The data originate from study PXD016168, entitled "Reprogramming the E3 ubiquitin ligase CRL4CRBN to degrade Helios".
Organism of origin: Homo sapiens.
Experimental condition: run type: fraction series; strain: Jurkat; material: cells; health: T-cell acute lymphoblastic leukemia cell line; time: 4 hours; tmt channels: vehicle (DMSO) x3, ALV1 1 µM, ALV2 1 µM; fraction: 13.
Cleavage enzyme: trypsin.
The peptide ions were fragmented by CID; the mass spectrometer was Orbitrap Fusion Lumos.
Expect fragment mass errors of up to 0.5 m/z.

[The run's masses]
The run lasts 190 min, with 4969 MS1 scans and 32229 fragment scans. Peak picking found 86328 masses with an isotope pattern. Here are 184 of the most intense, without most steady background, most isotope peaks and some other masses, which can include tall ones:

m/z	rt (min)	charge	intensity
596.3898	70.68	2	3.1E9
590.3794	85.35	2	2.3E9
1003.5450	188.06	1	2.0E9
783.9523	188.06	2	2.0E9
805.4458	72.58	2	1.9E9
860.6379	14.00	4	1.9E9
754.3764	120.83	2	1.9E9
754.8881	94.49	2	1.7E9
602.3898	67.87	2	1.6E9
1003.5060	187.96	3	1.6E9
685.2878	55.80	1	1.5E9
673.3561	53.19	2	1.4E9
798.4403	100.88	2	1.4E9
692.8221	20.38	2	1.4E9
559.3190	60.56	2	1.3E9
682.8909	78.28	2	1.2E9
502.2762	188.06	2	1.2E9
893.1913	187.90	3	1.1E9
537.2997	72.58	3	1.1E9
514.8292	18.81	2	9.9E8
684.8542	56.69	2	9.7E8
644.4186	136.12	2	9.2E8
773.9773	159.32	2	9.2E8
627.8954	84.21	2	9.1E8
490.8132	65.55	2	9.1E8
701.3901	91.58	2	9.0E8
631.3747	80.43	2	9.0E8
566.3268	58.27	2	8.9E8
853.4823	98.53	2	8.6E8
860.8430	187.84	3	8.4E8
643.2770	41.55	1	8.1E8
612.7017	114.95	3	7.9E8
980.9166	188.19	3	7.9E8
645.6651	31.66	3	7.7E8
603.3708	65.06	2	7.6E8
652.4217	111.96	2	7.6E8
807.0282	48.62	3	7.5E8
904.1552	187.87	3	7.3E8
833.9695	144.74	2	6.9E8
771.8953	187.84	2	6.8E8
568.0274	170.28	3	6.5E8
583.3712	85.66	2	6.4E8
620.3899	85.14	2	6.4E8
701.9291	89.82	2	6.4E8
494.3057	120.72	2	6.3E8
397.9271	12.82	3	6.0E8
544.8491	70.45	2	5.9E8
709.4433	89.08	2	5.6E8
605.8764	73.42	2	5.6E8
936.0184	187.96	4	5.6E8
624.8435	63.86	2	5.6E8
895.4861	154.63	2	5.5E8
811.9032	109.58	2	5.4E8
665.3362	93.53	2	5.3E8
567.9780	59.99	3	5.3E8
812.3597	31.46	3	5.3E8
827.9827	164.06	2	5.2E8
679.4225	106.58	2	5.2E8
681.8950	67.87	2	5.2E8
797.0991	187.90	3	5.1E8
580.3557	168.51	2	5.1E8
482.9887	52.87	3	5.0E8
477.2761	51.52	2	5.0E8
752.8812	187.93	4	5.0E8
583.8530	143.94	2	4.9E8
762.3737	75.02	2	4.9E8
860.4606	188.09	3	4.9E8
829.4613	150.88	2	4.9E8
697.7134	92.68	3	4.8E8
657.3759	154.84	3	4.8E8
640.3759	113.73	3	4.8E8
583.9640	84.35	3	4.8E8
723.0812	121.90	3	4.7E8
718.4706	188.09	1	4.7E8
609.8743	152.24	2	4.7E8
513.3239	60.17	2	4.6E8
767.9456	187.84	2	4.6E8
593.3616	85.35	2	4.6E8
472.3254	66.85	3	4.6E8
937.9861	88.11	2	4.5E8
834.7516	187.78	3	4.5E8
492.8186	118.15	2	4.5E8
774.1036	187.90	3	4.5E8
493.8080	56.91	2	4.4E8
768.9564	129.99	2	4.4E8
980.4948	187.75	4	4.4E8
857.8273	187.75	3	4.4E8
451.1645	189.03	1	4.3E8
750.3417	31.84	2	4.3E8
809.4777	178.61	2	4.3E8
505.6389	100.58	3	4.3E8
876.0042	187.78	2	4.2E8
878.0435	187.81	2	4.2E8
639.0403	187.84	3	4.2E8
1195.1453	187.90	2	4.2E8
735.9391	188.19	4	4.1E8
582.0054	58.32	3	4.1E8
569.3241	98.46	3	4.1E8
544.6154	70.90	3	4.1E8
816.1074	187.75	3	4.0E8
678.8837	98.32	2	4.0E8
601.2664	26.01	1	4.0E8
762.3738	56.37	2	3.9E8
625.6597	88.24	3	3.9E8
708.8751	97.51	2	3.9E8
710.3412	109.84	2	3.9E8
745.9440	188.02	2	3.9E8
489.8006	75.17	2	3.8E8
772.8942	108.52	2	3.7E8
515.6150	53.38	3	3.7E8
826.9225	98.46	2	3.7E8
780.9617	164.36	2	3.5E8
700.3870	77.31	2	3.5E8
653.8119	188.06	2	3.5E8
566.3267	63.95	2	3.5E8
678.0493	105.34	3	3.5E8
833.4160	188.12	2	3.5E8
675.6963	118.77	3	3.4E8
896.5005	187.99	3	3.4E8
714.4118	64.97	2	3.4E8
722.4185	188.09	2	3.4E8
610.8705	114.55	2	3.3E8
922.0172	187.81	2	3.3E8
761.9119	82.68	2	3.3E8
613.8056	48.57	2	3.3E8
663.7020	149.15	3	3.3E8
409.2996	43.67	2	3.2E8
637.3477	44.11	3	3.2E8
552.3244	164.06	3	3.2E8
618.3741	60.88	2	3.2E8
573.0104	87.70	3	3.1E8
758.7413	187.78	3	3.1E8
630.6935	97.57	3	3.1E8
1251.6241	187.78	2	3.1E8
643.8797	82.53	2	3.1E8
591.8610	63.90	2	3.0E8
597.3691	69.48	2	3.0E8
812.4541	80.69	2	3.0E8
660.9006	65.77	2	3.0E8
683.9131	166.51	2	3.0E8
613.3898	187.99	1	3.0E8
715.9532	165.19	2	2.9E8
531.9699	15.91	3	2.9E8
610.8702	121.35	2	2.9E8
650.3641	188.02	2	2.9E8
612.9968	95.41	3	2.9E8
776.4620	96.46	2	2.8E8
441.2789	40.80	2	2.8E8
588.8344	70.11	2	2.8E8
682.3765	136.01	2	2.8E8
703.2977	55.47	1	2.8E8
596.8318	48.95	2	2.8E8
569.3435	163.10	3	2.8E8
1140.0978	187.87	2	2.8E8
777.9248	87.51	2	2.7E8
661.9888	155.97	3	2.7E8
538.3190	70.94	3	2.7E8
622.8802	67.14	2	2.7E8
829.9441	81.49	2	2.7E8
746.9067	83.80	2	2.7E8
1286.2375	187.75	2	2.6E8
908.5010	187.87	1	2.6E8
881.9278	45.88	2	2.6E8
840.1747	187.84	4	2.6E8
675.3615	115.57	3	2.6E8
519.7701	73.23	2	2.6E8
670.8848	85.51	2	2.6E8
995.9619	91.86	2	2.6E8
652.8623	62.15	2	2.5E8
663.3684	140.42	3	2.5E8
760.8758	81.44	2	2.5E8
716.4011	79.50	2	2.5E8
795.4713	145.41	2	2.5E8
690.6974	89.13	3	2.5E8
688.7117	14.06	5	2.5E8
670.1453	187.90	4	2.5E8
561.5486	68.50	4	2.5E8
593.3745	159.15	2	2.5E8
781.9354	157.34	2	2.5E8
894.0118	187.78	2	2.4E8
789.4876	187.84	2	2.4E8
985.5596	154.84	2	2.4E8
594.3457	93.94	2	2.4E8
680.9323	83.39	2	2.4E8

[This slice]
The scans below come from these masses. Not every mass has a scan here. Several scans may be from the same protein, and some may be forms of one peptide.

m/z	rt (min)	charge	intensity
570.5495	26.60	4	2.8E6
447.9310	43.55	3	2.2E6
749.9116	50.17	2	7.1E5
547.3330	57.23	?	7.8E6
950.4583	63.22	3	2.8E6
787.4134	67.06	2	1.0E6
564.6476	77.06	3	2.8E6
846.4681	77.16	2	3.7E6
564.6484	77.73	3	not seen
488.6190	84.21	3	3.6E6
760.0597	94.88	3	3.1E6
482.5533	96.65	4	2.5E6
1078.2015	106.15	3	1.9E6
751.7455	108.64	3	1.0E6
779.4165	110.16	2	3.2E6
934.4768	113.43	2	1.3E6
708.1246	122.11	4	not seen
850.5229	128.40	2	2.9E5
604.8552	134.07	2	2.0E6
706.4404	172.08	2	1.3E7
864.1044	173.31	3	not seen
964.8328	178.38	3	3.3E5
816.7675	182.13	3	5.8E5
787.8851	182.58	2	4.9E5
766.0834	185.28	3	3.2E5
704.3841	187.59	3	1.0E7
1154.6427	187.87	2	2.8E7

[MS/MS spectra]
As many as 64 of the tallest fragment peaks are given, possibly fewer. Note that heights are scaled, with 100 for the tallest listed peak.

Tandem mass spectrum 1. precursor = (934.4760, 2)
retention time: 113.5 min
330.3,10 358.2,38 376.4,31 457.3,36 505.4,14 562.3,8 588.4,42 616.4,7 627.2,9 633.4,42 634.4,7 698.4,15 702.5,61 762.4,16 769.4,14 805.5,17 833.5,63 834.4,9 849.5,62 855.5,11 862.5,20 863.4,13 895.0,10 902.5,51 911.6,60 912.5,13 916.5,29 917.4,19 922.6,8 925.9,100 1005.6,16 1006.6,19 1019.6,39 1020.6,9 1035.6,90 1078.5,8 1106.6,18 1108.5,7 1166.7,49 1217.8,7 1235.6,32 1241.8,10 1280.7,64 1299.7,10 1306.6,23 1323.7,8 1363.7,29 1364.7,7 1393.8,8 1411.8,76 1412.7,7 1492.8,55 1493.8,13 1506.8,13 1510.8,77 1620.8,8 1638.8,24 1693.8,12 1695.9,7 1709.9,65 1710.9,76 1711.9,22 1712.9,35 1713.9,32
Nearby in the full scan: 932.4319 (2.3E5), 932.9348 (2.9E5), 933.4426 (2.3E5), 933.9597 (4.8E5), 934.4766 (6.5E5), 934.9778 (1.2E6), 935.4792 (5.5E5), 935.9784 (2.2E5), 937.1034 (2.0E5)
Peak assignments:
  376.4 y1 +K[TMT6plex]
  505.4 y2 +E
  633.4 y3 +Q
  762.4 y4 +E
  849.5 y5 +S
  1035.6 y6 +W
  1166.7 y7 +M
  1280.7 y8 +N
  1411.8 y9 +M
  1510.8 y10 +V
  358.2 b1 +[TMT6plex]-Q
  457.3 b2 +V
  588.4 b3 +M
  702.5 b4 +N
  833.5 b5 +M
  1019.6 b6 +W
  1106.6 b7 +S
  1235.6 b8 +E
  1363.7 b9 +Q
  1492.8 b10 +E
  616.4 y3-NH3
  1393.8 y9-H2O
  1217.8 b8-H2O
  330.3 a1
  805.5 a5
  1078.5 a7
  925.9 precursor-H2O++
  634.4 y3 13C
  834.4 b5 13C
  1020.6 b6 13C
  1364.7 b9 13C
  1412.7 y9 13C
Rank 1: [TMT6plex]-QVMNMWSEQEK[TMT6plex]
Assignment confidence: confident
Protein: Nuclear receptor corepressor 2 (NCOR2, Q9Y618)

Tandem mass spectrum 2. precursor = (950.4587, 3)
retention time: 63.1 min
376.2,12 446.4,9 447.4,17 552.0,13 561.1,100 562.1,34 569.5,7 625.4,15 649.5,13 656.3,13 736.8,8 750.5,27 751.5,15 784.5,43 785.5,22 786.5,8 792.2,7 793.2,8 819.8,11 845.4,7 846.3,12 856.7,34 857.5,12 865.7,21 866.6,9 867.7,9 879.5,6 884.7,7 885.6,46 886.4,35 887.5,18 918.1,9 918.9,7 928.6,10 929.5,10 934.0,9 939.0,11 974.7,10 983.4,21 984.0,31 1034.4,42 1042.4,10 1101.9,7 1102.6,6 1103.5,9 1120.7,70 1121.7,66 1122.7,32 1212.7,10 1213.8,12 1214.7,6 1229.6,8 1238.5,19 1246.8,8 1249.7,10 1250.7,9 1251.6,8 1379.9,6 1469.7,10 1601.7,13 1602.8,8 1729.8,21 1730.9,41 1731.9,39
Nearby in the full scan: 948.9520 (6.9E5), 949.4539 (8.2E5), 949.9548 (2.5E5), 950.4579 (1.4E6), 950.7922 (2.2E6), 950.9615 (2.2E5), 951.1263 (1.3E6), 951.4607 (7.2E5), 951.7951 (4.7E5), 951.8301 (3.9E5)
Peak assignments:
  447.4 y2 +AK[TMT6plex]
  649.5 y4 +SD
  750.5 y5 +T
  879.5 y6 +E
  1120.7 y9 +PGS
  561.1 y9++
  1249.7 y10 +E
  625.4 y10++
  819.8 y14++
  983.4 y17++ +PTE
  446.4 b2 +[TMT6plex]-ES
  656.3 b4 +PL
  784.5 b5 +Q
  885.6 b6 +T
  1212.7 b9 +PTE
  736.8 b12++ +DGS
  1729.8 b14 +EE
  865.7 b14++
  1102.6 y9-H2O
  1103.5 y9-NH3
  792.2 b13-H2O++
  856.7 b14-H2O++
  751.5 y5 13C
  785.5 b5 13C
  1250.7 y10 13C
Rank 1: [TMT6plex]-ESPLQTPTEDGSEEPGSETSDAK[TMT6plex]
Assignment confidence: confident
Protein: Microtubule-associated protein tau (MAPT, P10636)

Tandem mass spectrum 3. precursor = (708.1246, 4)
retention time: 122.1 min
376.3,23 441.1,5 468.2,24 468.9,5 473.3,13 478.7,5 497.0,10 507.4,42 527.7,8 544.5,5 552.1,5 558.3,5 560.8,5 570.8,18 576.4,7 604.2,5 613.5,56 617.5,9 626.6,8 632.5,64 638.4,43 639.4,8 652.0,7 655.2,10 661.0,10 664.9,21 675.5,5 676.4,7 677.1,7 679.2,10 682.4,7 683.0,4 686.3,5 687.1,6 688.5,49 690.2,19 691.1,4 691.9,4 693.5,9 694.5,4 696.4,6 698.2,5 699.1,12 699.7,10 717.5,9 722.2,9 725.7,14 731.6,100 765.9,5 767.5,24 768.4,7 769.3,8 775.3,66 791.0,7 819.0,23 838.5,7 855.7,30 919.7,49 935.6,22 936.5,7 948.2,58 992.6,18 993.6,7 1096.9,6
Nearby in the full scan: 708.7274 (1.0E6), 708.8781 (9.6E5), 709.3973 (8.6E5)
Peak assignments:
  376.3 y1 +K[TMT6plex]
  507.4 y2 +M
  638.4 y3 +M
  767.5 y4 +E
  838.5 y5 +A
  935.6 y6 +P
  468.2 y6++
  992.6 y7 +G
  497.0 y7++
  699.1 y10++ +FEQ
  617.5 b9++
  661.0 b10++ +S
  717.5 b11++ +I
  527.7 b12+++ +F
  855.7 b13++ +E
  570.8 b13+++
  919.7 b14++ +Q
  613.5 b14+++
  948.2 b15++ +G
  632.5 b15+++
  664.9 b16+++ +P
  731.6 b18+++ +AE
  775.3 b19+++ +M
  819.0 b20+++ +M
  688.5 b17+++ or y16+++
  639.4 y3 13C
  936.5 y6 13C
  993.6 y7 13C
Rank 1: [TMT6plex]-GRPEVIQSHSIFEQGPAEMMK[TMT6plex]
Assignment confidence: confident
Protein: DNA-directed RNA polymerase III subunit RPC4 (POLR3D, P05423)

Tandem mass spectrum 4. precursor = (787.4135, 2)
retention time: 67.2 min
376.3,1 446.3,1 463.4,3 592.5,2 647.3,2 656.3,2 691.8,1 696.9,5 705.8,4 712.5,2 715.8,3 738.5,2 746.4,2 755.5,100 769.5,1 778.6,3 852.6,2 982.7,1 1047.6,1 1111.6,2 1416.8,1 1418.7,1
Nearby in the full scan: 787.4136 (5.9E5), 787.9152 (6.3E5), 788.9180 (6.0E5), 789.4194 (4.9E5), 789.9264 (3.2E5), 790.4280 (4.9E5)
Peak assignments:
  376.3 y1 +K[TMT6plex]
  463.4 y2 +S
  592.5 y3 +E
  982.7 b6
  778.6 precursor-H2O++
Rank 1: [TMT6plex]-SEM[Oxidation]EFIESK[TMT6plex]
Assignment confidence: fairly confident
Protein: Nuclear receptor corepressor 2 (NCOR2, Q9Y618)

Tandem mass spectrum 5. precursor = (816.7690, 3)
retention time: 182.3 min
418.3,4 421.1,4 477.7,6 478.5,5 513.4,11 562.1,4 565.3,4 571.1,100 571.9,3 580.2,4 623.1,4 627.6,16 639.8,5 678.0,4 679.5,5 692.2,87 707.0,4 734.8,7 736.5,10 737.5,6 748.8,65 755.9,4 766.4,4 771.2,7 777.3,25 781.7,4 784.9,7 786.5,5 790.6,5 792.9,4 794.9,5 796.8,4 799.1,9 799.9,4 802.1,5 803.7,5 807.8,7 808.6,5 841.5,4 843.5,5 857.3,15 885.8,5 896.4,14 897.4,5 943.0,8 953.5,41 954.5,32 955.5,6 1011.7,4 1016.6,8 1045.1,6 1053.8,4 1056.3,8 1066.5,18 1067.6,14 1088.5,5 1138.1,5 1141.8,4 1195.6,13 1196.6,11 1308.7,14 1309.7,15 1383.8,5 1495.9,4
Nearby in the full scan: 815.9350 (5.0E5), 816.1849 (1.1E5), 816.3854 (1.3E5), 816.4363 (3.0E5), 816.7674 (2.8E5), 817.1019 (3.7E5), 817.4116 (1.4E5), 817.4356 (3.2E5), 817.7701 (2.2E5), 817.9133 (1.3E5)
Peak assignments:
  418.3 y4
  565.3 y5 +F
  679.5 y6 +N
  736.5 y7 +G
  896.4 y8 +C[Carbamidomethyl]
  953.5 y9 +G
  1066.5 y10 +L
  1195.6 y11 +E
  1308.7 y12 +I
  841.5 b5
  513.4 b7++ +IA
  571.1 b8++ +D
  627.6 b9++ +I
  692.2 b10++ +E
  1495.9 b11 +L
  748.8 b11++
  777.3 b12++ +G
  857.3 b13++ +C[Carbamidomethyl]
  737.5 y7 13C
  897.4 y8 13C
  1067.6 y10 13C
  1196.6 y11 13C
Rank 1: [TMT6plex]-RDNLLIADIELGC[Carbamidomethyl]GNFGSVR
Assignment confidence: confident
Protein: Tyrosine-protein kinase ZAP-70 (ZAP70, P43403)

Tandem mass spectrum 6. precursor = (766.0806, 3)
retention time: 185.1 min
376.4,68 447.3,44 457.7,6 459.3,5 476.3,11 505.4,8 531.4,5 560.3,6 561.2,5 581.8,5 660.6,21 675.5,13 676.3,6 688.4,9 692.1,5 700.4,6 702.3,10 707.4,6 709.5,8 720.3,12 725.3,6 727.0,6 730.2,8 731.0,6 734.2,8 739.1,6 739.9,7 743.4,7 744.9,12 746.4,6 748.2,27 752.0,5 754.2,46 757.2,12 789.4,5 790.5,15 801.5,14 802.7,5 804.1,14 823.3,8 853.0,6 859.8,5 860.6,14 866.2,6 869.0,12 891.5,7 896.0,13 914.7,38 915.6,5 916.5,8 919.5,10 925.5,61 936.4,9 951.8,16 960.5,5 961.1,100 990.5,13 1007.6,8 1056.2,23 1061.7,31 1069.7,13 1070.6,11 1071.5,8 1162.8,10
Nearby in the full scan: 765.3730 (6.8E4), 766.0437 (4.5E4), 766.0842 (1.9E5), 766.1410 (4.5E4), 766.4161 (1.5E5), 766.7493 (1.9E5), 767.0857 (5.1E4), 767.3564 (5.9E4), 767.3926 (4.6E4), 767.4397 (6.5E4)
Peak assignments:
  376.4 y1 +K[TMT6plex]
  447.3 y2 +A
  675.5 y4 +DL
  790.5 y5 +D
  891.5 y6 +T
  692.1 y10++
  688.4 b4
  801.5 b5 +L
  914.7 b6 +L
  1061.7 b7 +F
  1162.8 b8 +T
  754.2 b11++ +DQT
  869.0 b13++ +DD
  925.5 b14++ +L
  961.1 b15++ +A
  916.5 b14-H2O++
  676.3 y4 13C
  802.7 b5 13C
  915.6 b6 13C
Rank 1: [TMT6plex]-TEEVLLFTDQTDDLAK[TMT6plex]
Assignment confidence: confident
Protein: Ribosomal protein S6 kinase delta-1 (RPS6KC1, Q96S38)

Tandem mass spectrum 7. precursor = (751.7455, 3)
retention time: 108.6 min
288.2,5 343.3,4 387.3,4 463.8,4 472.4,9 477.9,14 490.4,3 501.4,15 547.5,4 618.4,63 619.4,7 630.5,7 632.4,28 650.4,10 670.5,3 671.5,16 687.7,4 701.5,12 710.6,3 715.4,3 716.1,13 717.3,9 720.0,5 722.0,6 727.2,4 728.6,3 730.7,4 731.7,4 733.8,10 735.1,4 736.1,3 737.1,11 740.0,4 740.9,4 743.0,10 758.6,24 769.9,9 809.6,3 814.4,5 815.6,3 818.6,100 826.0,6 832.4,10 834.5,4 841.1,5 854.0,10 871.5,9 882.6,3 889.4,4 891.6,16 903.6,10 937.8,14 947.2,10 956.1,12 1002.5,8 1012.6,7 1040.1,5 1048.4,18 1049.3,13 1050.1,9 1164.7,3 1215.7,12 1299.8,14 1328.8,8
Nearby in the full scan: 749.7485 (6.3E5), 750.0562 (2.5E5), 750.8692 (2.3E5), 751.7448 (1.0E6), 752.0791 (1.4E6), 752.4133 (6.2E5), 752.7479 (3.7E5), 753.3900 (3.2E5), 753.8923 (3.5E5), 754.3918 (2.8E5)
Peak assignments:
  547.5 y4
  618.4 y5 +A
  834.5 y7 +TN[Deamidated]
  1299.8 y12
  650.4 y12++
  728.6 y13++ +R
  841.1 y16++ +GAP
  891.6 y17++ +T
  956.1 y18++ +E
  472.4 b2 +[TMT6plex]-LE
  630.5 b4 +TG
  701.5 b5 +A
  477.9 b7++ +PR
  710.6 b12++
  818.6 b14++ +TN[Deamidated]
  854.0 b15++ +A
  903.6 b16++ +V
  1040.1 b18++ +SW
  715.4 y6-H2O
  947.2 b17++ or y18-H2O++
  619.4 y5 13C
Rank 1: [TMT6plex]-LETGAPRPPATVTN[Deamidated]AVSWR
Assignment confidence: confident
Protein: AP-1 complex subunit mu-1 (AP1M1, Q9BXS5)

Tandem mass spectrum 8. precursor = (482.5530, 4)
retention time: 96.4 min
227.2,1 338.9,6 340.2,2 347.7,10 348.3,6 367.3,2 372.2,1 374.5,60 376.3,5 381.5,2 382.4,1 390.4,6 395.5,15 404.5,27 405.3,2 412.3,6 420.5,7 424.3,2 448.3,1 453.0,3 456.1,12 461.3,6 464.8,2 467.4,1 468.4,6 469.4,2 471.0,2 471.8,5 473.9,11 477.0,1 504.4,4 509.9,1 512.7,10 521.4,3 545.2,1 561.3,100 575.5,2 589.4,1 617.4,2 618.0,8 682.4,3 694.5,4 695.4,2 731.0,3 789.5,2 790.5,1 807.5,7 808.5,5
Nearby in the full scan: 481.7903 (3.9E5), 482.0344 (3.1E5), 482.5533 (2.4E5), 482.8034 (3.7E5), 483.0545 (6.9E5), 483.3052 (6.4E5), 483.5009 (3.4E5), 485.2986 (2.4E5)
Peak assignments:
  376.3 y1 +K[TMT6plex]
  420.5 y5++
  456.1 y6++ +A
  512.7 y7++ +L
  561.3 y8++ +P
  374.5 y8+++
  617.4 y9++ +L
  468.4 b2 +[TMT6plex]-HT
  694.5 b4 +PE
  347.7 b4++
  807.5 b5 +L
  404.5 b5++
  453.0 b6++ +P
  395.5 b5-H2O++
  469.4 b2 13C
  695.4 b4 13C
Rank 1: [TMT6plex]-HTPELPLAPRPLK[TMT6plex]
Assignment confidence: confident
Protein: Nuclear receptor corepressor 2 (NCOR2, Q9Y618)

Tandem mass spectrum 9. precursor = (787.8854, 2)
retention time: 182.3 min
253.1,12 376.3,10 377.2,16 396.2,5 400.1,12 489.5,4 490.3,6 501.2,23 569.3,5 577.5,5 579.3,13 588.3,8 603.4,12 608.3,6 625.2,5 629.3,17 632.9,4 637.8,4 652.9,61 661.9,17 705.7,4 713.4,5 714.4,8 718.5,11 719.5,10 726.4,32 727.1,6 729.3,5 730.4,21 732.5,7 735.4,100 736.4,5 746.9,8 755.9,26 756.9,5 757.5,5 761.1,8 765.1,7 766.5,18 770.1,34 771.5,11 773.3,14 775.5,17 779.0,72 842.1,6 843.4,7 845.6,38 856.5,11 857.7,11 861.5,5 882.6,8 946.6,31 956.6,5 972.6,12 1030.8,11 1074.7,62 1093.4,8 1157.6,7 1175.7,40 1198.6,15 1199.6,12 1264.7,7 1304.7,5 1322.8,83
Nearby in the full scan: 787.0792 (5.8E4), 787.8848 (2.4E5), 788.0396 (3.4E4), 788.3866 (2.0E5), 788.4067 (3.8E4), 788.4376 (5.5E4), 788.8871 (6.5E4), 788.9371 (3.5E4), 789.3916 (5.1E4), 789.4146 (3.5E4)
Peak assignments:
  253.1 y2 +M[Oxidation]S
  400.1 y3 +F
  501.2 y4 +T
  629.3 y5 +Q
  730.4 y6 +T
  843.4 y7 +L
  972.6 y8 +E
  1198.6 y10 +PE
  377.2 b1 +[TMT6plex]-F
  603.4 b3 +PE
  732.5 b4 +E
  845.6 b5 +L
  946.6 b6 +T
  1074.7 b7 +Q
  1175.7 b8 +T
  1322.8 b9 +F
  713.4 y6-NH3
  714.4 b4-H2O
  1157.6 b8-H2O
  1304.7 b9-H2O
  779.0 precursor-H2O++
  1199.6 y10 13C
Rank 1: [TMT6plex]-FPEELTQTFM[Oxidation]S
Assignment confidence: confident
Protein: Elongation factor 1-gamma (EEF1G, P26641)

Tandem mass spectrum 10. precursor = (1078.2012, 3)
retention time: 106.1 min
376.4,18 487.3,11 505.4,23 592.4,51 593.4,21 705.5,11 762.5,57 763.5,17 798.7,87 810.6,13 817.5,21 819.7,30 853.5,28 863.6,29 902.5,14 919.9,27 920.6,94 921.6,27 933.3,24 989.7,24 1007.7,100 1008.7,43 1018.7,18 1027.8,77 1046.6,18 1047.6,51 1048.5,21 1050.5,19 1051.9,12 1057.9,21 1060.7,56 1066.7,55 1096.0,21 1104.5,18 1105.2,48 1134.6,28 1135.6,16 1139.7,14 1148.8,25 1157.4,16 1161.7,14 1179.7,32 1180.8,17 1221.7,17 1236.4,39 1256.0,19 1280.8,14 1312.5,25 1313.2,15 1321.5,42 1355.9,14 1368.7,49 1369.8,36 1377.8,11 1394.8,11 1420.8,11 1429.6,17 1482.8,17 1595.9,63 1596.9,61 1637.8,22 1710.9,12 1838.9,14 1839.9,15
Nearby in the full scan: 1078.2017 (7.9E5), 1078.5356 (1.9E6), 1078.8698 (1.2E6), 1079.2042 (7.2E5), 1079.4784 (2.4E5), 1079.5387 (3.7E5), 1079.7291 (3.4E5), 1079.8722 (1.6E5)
Peak assignments:
  376.4 y1 +K[TMT6plex]
  505.4 y2 +E
  592.4 y3 +S
  705.5 y4 +L
  762.5 y5 +G
  863.6 y6 +T
  920.6 y7 +G
  1007.7 y8 +S
  1179.7 y10 +TA
  1280.8 y11 +T
  1394.8 y12 +N
  1637.8 y14 +NE
  819.7 y14++
  933.3 y16++ +NI
  1050.5 y18++ +SF
  487.3 b3 +[TMT6plex]-ASV
  817.5 b6 +NSE
  1047.6 b8 +TE
  1134.6 b9 +S
  1221.7 b10 +S
  1368.7 b11 +F
  1482.8 b12 +N
  1595.9 b13 +I
  798.7 b13++
  1838.9 b15 +NE
  919.9 b15++
  1027.8 b17++ +NT
  1157.4 b20++ +TAS
  1236.4 b22++ +GT
  1321.5 b24++ +GL
  1429.6 b26++ +SE
  902.5 y7-H2O
  989.7 y8-H2O
  1060.7 y9-H2O
  1161.7 y10-H2O
  1377.8 y12-NH3
  810.6 y14-H2O++
  1018.7 b17-H2O++
  1355.9 b25-H2O++
  593.4 y3 13C
  763.5 y5 13C
  921.6 y7 13C
  1008.7 y8 13C
  1048.5 b8 13C
  1135.6 b9 13C
  1180.8 y10 13C
  1369.8 b11 13C
  1596.9 b13 13C
  1839.9 b15 13C
Rank 1: [TMT6plex]-ASVNSETESSFNINENTTASGTGLSEK[TMT6plex]
Assignment confidence: confident
Protein: mRNA cap guanine-N(7) methyltransferase (RNMT, O43148)

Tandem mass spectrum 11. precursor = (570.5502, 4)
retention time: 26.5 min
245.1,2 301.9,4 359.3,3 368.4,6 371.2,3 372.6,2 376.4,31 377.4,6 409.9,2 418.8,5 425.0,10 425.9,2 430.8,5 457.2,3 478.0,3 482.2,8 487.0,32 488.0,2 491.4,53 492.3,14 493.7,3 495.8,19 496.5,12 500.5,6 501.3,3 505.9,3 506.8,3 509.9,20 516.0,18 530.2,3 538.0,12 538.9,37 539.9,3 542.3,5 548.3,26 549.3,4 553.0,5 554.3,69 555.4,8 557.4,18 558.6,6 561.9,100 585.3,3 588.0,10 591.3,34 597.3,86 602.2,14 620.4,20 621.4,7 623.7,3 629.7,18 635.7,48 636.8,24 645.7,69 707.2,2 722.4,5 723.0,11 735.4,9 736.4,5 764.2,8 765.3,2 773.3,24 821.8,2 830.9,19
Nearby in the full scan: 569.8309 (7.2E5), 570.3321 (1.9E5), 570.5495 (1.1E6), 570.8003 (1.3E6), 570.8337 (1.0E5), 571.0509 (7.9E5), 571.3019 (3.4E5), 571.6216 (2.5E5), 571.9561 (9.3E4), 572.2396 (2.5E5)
Peak assignments:
  376.4 y1 +K[TMT6plex]
  491.4 y2 +D
  620.4 y3 +E
  735.4 y4 +D
  495.8 y7++ +PGT
  645.7 b7++
  722.4 b9++ +PG
  482.2 b9+++
  830.9 b11++ +TD
  554.3 b11+++
  597.3 b12+++ +E
  635.7 b13+++ +D
  516.0 b10+++ or y12+++
  602.2 b6++ or y3-H2O
  773.3 y12++ or b10++
  377.4 y1 13C
  492.3 y2 13C
  621.4 y3 13C
  736.4 y4 13C
Rank 1: [TMT6plex]-K[TMT6plex]FDHESSPGTDEDK[TMT6plex]
Assignment confidence: confident
Protein: Peptidyl-prolyl cis-trans isomerase G (PPIG, Q13427)

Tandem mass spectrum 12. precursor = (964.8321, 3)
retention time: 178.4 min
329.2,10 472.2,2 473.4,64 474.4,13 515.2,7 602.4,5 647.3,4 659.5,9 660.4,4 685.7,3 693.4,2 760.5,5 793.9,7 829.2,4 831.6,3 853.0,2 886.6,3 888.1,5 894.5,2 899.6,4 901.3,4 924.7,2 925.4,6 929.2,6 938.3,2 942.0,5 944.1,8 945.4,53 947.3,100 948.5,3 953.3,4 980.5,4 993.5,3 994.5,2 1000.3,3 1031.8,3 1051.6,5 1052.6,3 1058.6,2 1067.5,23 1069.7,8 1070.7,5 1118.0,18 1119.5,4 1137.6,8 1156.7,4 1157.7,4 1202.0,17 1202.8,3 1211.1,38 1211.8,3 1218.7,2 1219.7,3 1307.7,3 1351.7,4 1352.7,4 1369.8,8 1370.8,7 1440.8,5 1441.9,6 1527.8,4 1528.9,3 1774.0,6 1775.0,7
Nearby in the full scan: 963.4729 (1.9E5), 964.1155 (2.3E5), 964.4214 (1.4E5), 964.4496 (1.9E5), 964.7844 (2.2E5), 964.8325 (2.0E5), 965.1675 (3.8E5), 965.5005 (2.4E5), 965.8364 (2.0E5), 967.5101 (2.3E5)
Peak assignments: -
Rank 1: unassigned

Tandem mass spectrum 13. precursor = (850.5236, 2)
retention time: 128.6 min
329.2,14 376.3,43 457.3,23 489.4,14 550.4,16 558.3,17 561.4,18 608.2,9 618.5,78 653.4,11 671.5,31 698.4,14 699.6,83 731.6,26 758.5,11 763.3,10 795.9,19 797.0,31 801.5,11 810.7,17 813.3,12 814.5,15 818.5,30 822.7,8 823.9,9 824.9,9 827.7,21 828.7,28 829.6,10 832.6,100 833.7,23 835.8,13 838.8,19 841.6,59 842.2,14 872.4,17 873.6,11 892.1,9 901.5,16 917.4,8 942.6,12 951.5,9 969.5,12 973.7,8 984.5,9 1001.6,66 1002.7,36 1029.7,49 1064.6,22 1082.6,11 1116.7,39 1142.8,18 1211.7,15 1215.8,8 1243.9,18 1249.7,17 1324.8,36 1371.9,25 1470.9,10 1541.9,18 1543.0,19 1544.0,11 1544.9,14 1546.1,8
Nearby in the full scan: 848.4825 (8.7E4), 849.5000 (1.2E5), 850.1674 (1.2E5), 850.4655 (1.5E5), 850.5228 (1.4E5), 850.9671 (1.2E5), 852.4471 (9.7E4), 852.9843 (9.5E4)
Peak assignments:
  376.3 y1 +K[TMT6plex]
  489.4 y2 +L
  699.6 y4 +PL
  827.7 y5 +Q
  942.6 y6 +N[Deamidated]
  1029.7 y7 +S
  1142.8 y8 +L
  1243.9 y9 +T
  1371.9 y10 +Q
  329.2 b1 +[TMT6plex]-V
  457.3 b2 +Q
  558.3 b3 +T
  671.5 b4 +L
  758.5 b5 +S
  1001.6 b7 +N[Deamidated]Q
  1211.7 b9 +PL
  1324.8 b10 +L
  653.4 b4-H2O
  984.5 b7-NH3
  841.6 precursor-H2O++
  1002.7 b7 13C
Rank 1: [TMT6plex]-VQTLSN[Deamidated]QPLLK[TMT6plex]
Assignment confidence: tentative
Runners-up: [TMT6plex]-VQTLSNQ[Deamidated]PLLK[TMT6plex] (doubtful)
Too few site-determining ions to place the modification firmly.
Protein: Cell cycle and apoptosis regulator protein 2 (CCAR2, Q8N163)

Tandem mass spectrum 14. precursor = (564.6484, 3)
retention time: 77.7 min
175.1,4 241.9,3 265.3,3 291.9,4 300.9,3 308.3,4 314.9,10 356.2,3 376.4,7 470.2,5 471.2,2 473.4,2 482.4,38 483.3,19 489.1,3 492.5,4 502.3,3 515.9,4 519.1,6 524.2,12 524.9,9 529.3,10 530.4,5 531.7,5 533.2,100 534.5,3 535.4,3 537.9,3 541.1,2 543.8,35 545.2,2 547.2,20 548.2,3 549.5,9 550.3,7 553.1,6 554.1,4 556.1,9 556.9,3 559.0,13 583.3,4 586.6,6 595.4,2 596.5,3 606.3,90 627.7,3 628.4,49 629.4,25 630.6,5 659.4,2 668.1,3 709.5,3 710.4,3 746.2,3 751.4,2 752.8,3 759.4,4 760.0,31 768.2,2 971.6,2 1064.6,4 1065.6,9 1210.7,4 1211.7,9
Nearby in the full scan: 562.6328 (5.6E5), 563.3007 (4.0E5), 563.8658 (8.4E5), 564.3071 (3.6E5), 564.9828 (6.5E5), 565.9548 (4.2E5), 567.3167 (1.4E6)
Peak assignments:
  175.1 y1 +R
  482.4 y4 +PPI
  595.4 y5 +L
  709.5 y6 +N
  1064.6 y9 +PEE
  533.2 y9++
  668.1 y12++ +NGV
  529.3 b3 +[TMT6plex]-QNG
  628.4 b4 +V
  314.9 b4++
  492.5 b7++ +PEE
  549.5 b8++ +N
  1210.7 b9 +L
  606.3 b9++
  524.2 y9-H2O++ or y9-NH3++
  559.0 precursor-H2O+++
  629.4 b4 13C
Rank 1: [TMT6plex]-QNGVPEENLPPIR
Assignment confidence: confident
Protein: RNA polymerase II-associated protein 3 (RPAP3, Q9H6T3)

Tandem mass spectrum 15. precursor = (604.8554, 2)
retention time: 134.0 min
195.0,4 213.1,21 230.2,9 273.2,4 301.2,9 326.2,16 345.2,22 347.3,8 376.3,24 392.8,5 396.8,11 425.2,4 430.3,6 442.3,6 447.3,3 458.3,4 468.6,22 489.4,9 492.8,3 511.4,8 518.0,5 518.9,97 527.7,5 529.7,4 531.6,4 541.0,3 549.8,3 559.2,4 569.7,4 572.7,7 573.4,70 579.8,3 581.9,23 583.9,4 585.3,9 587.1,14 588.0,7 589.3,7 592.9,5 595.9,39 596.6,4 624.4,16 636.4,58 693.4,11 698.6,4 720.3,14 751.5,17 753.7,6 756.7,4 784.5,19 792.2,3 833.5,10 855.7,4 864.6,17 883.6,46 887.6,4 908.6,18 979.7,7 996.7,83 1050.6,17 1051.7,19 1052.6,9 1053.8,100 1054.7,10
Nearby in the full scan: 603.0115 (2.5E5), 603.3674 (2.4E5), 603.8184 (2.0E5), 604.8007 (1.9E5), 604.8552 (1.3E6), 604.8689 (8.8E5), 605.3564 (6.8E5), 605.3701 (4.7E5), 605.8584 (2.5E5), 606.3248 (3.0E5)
Peak assignments:
  213.1 y2 +GH
  326.2 y3 +L
  425.2 y4 +V
  585.3 y5 +C[Carbamidomethyl]
  698.6 y6 +I
  908.6 y8 +PI
  301.2 b1 +[TMT6plex]-A
  511.4 b3 +PI
  624.4 b4 +I
  784.5 b5 +C[Carbamidomethyl]
  883.6 b6 +V
  996.7 b7 +L
  1053.8 b8 +G
  273.2 a1
  855.7 a6
  595.9 precursor-H2O++
  1054.7 b8 13C
Rank 1: [TMT6plex]-APIIC[Carbamidomethyl]VLGH
Assignment confidence: confident
Protein: Eukaryotic translation initiation factor 5B (EIF5B, O60841)

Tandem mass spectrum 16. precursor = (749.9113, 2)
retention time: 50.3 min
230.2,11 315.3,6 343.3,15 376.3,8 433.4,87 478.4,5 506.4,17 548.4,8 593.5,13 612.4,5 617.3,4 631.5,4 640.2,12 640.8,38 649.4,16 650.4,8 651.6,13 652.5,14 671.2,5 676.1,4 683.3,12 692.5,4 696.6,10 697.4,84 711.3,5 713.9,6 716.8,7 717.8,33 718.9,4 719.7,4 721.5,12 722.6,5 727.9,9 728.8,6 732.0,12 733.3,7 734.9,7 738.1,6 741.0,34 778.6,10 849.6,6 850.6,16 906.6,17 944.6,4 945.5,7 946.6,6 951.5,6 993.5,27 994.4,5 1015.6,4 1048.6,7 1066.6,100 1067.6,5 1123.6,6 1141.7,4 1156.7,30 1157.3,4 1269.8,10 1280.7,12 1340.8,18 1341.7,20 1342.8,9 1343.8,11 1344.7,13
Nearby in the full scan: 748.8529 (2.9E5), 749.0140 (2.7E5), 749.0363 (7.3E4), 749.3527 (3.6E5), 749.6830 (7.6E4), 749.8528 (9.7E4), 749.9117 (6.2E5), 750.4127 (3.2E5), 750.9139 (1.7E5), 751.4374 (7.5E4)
Peak assignments:
  376.3 y1 +K[TMT6plex]
  433.4 y2 +G
  548.4 y3 +D
  649.4 y4 +T
  778.6 y5 +Q[Deamidated]
  849.6 y6 +A
  906.6 y7 +G
  993.5 y8 +S
  1156.7 y9 +Y
  343.3 b1 +[TMT6plex]-L
  506.4 b2 +Y
  593.5 b3 +S
  650.4 b4 +G
  721.5 b5 +A
  850.6 b6 +Q[Deamidated]
  951.5 b7 +T
  1066.6 b8 +D
  1123.6 b9 +G
  631.5 y4-H2O
  1048.6 b8-H2O
  315.3 a1
  478.4 a2
  741.0 precursor-H2O++
  722.6 b5 13C
  994.4 y8 13C
  1067.6 b8 13C
Rank 1: [TMT6plex]-LYSGAQ[Deamidated]TDGK[TMT6plex]
Assignment confidence: confident
Protein: Tyrosine-protein kinase ZAP-70 (ZAP70, P43403)

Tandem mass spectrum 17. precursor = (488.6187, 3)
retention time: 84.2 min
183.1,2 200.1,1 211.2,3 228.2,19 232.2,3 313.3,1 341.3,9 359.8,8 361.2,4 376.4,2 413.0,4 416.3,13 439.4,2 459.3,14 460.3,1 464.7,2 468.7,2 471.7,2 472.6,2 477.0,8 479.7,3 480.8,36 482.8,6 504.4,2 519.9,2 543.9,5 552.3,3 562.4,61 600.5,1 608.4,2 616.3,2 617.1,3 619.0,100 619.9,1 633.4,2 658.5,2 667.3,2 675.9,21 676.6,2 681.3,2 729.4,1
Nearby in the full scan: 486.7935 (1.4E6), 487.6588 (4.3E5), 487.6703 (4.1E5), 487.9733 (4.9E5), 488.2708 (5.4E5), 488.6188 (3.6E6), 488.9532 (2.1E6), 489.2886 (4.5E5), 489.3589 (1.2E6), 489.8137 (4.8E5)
Peak assignments:
  232.2 y2 +GR
  361.2 y3 +E
  359.8 y4++ +K[TMT6plex]
  416.3 y5++ +L
  480.8 y6++ +E
  562.4 y7++ +Y
  619.0 y8++ +L
  675.9 y9++ +N
  228.2 b2 +LN
  341.3 b3 +L
  552.3 b7++
  617.1 b8++ +E
  211.2 b2-NH3
  616.3 b5-NH3
  482.8 precursor-H2O+++
Rank 1: LNLYELK[TMT6plex]EGR
Assignment confidence: confident
Protein: Proteasome subunit beta type-3 (PSMB3, P49720)

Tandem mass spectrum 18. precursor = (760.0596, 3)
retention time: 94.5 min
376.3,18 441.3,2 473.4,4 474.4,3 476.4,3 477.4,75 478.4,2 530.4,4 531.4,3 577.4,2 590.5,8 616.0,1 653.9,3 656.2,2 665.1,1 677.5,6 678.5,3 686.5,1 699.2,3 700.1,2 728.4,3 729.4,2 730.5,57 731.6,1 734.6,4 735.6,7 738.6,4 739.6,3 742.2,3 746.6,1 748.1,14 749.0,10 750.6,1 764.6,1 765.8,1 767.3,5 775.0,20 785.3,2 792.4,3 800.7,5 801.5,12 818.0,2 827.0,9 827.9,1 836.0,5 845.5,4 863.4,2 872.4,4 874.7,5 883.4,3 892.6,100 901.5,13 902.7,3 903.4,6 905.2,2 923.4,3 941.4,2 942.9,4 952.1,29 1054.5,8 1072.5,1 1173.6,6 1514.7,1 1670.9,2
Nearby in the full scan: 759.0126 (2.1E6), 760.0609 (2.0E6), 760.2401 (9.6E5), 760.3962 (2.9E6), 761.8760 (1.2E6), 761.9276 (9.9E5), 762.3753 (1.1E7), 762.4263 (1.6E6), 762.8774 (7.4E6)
Peak assignments:
  376.3 y1 +K[TMT6plex]
  477.4 y2 +T
  590.5 y3 +I
  677.5 y4 +S
  775.0 y12++
  730.5 b6
  1514.7 b13
  801.5 b14++ +S
  952.1 b17++ +SIT
  792.4 b14-H2O++
  836.0 b15-H2O++
  892.6 b16-H2O++
  901.5 b16++ or y15-H2O++
  478.4 y2 13C
  678.5 y4 13C
  731.6 b6 13C
Rank 1: [TMT6plex]-DGGTGLPPEDC[Carbamidomethyl]SVSSITK[TMT6plex]
Assignment confidence: fairly confident
Protein: CWF19-like protein 2 (CWF19L2, Q2TBE0)

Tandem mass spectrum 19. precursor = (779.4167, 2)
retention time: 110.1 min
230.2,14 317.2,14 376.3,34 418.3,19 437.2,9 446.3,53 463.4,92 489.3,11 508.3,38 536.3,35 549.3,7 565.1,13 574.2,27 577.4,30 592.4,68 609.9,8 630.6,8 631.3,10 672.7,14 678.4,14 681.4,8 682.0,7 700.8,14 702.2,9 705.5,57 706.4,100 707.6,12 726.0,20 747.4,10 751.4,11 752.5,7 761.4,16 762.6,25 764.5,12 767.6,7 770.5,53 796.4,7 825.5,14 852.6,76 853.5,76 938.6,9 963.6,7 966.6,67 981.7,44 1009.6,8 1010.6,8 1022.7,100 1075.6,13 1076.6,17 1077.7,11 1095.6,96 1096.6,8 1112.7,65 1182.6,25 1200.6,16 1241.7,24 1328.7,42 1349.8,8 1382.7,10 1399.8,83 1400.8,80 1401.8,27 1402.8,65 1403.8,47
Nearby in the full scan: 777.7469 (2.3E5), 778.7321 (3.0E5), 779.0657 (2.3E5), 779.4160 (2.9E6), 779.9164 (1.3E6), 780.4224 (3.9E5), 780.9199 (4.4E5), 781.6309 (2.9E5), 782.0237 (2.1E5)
Against scan 4, the neutral mass is about 15.99 Da lighter. Recurring here: that scan's y1, y2 and y3. Shifted by that mass: that scan's b6 to 966.6.
Peak assignments:
  376.3 y1 +K[TMT6plex]
  463.4 y2 +S
  592.4 y3 +E
  705.5 y4 +I
  852.6 y5 +F
  981.7 y6 +E
  1112.7 y7 +M
  1241.7 y8 +E
  317.2 b1 +[TMT6plex]-S
  446.3 b2 +E
  577.4 b3 +M
  706.4 b4 +E
  853.5 b5 +F
  966.6 b6 +I
  1095.6 b7 +E
  1182.6 b8 +S
  963.6 y6-H2O
  418.3 a2
  549.3 a3
  678.4 a4
  825.5 a5
  938.6 a6
  770.5 precursor-H2O++
  1096.6 b7 13C
Rank 1: [TMT6plex]-SEMEFIESK[TMT6plex]
Assignment confidence: confident
Protein: Nuclear receptor corepressor 2 (NCOR2, Q9Y618)

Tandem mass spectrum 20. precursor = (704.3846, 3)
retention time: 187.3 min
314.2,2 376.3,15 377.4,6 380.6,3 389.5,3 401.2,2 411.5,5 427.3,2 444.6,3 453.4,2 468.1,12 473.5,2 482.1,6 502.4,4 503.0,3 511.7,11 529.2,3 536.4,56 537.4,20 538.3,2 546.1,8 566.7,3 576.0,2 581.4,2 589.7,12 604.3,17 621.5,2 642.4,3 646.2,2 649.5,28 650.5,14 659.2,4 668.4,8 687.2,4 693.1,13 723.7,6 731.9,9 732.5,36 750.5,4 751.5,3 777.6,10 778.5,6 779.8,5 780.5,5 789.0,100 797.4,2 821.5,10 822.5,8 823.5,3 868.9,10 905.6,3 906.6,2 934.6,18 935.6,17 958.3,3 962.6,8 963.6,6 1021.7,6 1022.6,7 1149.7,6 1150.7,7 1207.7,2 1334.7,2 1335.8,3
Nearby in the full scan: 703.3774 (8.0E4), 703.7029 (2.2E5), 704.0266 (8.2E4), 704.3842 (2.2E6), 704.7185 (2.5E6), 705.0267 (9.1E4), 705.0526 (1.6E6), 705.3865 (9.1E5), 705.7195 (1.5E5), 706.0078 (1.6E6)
Peak assignments:
  376.3 y1 +K[TMT6plex]
  536.4 y2 +C[Carbamidomethyl]
  649.5 y3 +L
  777.6 y4 +Q
  389.5 y4++
  905.6 y5 +Q
  453.4 y5++
  962.6 y6 +G
  589.7 y8++ +SQ
  646.2 y9++ +L
  621.5 b3 +[TMT6plex]-FPF
  750.5 b4 +E
  821.5 b5 +A
  934.6 b6 +L
  468.1 b6++
  1021.7 b7 +S
  511.7 b7++
  1149.7 b8 +Q
  604.3 b9++ +G
  1334.7 b10 +Q
  731.9 b11++ +Q
  868.9 b13++ +LC[Carbamidomethyl]
  502.4 b7-H2O++
  537.4 y2 13C
  650.5 y3 13C
  778.5 y4 13C
  963.6 y6 13C
Rank 1: [TMT6plex]-FPFEALSQGQQLC[Carbamidomethyl]K[TMT6plex]
Assignment confidence: confident
Protein: Protein FAM76A (FAM76A, Q8TAV0)

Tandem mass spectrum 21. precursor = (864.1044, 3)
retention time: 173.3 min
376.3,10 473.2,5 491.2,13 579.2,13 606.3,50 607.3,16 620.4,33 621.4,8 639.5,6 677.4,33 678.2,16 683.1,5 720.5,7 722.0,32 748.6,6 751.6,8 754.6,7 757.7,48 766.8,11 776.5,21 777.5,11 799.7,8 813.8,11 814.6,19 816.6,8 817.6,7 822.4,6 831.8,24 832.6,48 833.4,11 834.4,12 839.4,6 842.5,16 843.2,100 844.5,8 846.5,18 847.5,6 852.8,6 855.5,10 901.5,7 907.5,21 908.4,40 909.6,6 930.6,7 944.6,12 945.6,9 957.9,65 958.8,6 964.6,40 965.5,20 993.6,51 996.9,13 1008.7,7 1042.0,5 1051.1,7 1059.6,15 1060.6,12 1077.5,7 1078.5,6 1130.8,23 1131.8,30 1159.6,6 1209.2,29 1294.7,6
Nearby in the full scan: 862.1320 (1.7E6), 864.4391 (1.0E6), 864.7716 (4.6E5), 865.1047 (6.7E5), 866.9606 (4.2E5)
Peak assignments:
  491.2 y4
  606.3 y5 +D
  677.4 y6 +A
  776.5 y7 +V
  907.5 y8 +M
  964.6 y9 +G
  1077.5 y10 +L
  766.8 y16++
  620.4 b4
  816.6 b6 +PV
  944.6 b7 +Q
  722.0 b13++
  757.7 b14++ +A
  813.8 b15++ +L
  842.5 b16++ +G
  908.4 b17++ +M
  957.9 b18++ +V
  1130.8 b21++ +ADC[Carbamidomethyl]
  748.6 b14-H2O++
  1059.6 b8 or y21++
  607.3 y5 13C
  621.4 b4 13C
  678.2 y6 13C
  777.5 y7 13C
  965.5 y9 13C
Rank 1: [TMT6plex]-AATFPVQDPASGAALGMVADC[Carbamidomethyl]GVR
Assignment confidence: confident
Protein: Succinate-semialdehyde dehydrogenase, mitochondrial (ALDH5A1, P51649)

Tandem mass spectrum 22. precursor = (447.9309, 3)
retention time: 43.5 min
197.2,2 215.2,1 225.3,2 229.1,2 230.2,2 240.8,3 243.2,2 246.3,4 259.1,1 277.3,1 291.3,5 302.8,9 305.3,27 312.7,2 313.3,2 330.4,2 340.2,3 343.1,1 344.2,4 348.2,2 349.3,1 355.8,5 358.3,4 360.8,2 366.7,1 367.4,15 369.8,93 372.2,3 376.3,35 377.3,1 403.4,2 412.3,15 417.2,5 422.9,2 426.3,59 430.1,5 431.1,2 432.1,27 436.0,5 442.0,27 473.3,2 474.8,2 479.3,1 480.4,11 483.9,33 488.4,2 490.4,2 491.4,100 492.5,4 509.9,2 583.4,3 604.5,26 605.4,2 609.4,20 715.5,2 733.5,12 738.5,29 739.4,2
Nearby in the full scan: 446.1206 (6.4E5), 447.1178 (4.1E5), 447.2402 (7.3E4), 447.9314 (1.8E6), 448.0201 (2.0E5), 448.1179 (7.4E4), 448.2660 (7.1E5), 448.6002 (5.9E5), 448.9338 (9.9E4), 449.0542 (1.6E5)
Peak assignments:
  376.3 y1 +K[TMT6plex]
  491.4 y2 +D
  246.3 y2++
  604.5 y3 +L
  302.8 y3++
  733.5 y4 +E
  432.1 y5++ +E
  480.4 b2 +[TMT6plex]-HL
  240.8 b2++
  609.4 b3 +E
  305.3 b3++
  738.5 b4 +E
  369.8 b4++
  426.3 b5++ +L
  483.9 b6++ +D
  360.8 b4-H2O++
  474.8 b6-H2O++
  367.4 b1 or y4++
  442.0 precursor-H2O+++
  377.3 y1 13C
  492.5 y2 13C
  605.4 y3 13C
  739.4 b4 13C
Rank 1: [TMT6plex]-HLEELDK[TMT6plex]
Assignment confidence: confident
Protein: Nuclear receptor corepressor 2 (NCOR2, Q9Y618)

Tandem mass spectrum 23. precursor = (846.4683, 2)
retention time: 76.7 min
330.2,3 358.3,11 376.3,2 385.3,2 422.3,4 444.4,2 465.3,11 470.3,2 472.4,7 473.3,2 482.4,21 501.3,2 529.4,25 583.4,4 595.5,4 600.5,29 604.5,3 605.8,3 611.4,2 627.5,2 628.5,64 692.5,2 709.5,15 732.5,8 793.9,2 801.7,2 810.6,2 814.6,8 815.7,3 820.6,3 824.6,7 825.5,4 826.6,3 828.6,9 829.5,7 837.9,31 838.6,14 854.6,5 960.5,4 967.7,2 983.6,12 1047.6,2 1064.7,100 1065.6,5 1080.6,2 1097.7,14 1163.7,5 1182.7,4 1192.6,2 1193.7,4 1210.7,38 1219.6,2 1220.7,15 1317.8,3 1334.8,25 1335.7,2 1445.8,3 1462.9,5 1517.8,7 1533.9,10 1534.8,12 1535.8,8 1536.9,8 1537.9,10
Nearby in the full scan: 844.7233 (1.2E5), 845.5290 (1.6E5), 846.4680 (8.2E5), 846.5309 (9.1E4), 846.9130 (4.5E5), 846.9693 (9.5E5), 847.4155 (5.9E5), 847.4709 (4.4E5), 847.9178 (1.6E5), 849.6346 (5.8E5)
The same neutral mass as scan 14, at another charge. The peaks in common include scan 14's b3, b4, b9, y4, y5, y6 and y9.
Peak assignments:
  385.3 y3 +PIR
  482.4 y4 +P
  595.5 y5 +L
  709.5 y6 +N
  838.6 y7 +E
  967.7 y8 +E
  1064.7 y9 +P
  1163.7 y10 +V
  1220.7 y11 +G
  1334.8 y12 +N
  358.3 b1 +[TMT6plex]-Q
  472.4 b2 +N
  529.4 b3 +G
  628.5 b4 +V
  854.6 b6 +PE
  983.6 b7 +E
  1097.7 b8 +N
  1210.7 b9 +L
  1517.8 b12 +PPI
  465.3 y4-NH3
  692.5 y6-NH3
  820.6 y7-H2O
  1047.6 y9-NH3
  1317.8 y12-NH3
  611.4 b4-NH3
  1080.6 b8-NH3
  1193.7 b9-NH3
  330.2 a1
  444.4 a2
  501.3 a3
  600.5 a4
  1182.7 a9
  837.9 precursor-H2O++
  473.3 b2 13C
  1065.6 y9 13C
  1335.7 y12 13C
Rank 1: [TMT6plex]-QNGVPEENLPPIR
Assignment confidence: confident
Protein: RNA polymerase II-associated protein 3 (RPAP3, Q9H6T3)

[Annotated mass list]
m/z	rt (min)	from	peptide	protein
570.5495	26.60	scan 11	[TMT6plex]-K[TMT6plex]FDHESSPGTDEDK[TMT6plex]	PPIG
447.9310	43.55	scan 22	[TMT6plex]-HLEELDK[TMT6plex]	NCOR2
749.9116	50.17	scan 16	[TMT6plex]-LYSGAQ[Deamidated]TDGK[TMT6plex]	ZAP70
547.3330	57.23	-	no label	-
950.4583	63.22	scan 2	[TMT6plex]-ESPLQTPTEDGSEEPGSETSDAK[TMT6plex]	MAPT
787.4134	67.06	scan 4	[TMT6plex]-SEM[Oxidation]EFIESK[TMT6plex]	NCOR2
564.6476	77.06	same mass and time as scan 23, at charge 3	[TMT6plex]-QNGVPEENLPPIR	RPAP3
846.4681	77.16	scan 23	[TMT6plex]-QNGVPEENLPPIR	RPAP3
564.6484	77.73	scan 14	[TMT6plex]-QNGVPEENLPPIR	RPAP3
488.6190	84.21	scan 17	LNLYELK[TMT6plex]EGR	PSMB3
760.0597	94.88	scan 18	[TMT6plex]-DGGTGLPPEDC[Carbamidomethyl]SVSSITK[TMT6plex]	CWF19L2
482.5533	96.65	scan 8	[TMT6plex]-HTPELPLAPRPLK[TMT6plex]	NCOR2
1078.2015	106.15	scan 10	[TMT6plex]-ASVNSETESSFNINENTTASGTGLSEK[TMT6plex]	RNMT
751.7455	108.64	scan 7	[TMT6plex]-LETGAPRPPATVTN[Deamidated]AVSWR	AP1M1
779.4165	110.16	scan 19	[TMT6plex]-SEMEFIESK[TMT6plex]	NCOR2
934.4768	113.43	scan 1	[TMT6plex]-QVMNMWSEQEK[TMT6plex]	NCOR2
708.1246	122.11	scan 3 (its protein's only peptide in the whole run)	[TMT6plex]-GRPEVIQSHSIFEQGPAEMMK[TMT6plex]	POLR3D (rests on one peptide)
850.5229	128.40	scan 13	[TMT6plex]-VQTLSN[Deamidated]QPLLK[TMT6plex] (site uncertain)	CCAR2
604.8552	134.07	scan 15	[TMT6plex]-APIIC[Carbamidomethyl]VLGH	EIF5B
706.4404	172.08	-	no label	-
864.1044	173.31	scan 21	[TMT6plex]-AATFPVQDPASGAALGMVADC[Carbamidomethyl]GVR	ALDH5A1
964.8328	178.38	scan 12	no label	-
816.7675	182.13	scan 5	[TMT6plex]-RDNLLIADIELGC[Carbamidomethyl]GNFGSVR	ZAP70
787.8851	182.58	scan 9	[TMT6plex]-FPEELTQTFM[Oxidation]S	EEF1G
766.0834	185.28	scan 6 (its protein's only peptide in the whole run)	[TMT6plex]-TEEVLLFTDQTDDLAK[TMT6plex]	RPS6KC1 (rests on one peptide)
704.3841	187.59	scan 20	[TMT6plex]-FPFEALSQGQQLC[Carbamidomethyl]K[TMT6plex]	FAM76A
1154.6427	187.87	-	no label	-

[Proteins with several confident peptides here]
- Scans 1, 4, 8, 19 and 22: 4 peptides of Nuclear receptor corepressor 2 (NCOR2, Q9Y618). These scans cover residues 98-106, 427-437, 1435-1447 and 2070-2076 of its 2514 residues.
- Scans 5 and 16: 2 peptides of Tyrosine-protein kinase ZAP-70 (ZAP70, P43403). These scans cover residues 177-186 and 334-353 of its 619 residues.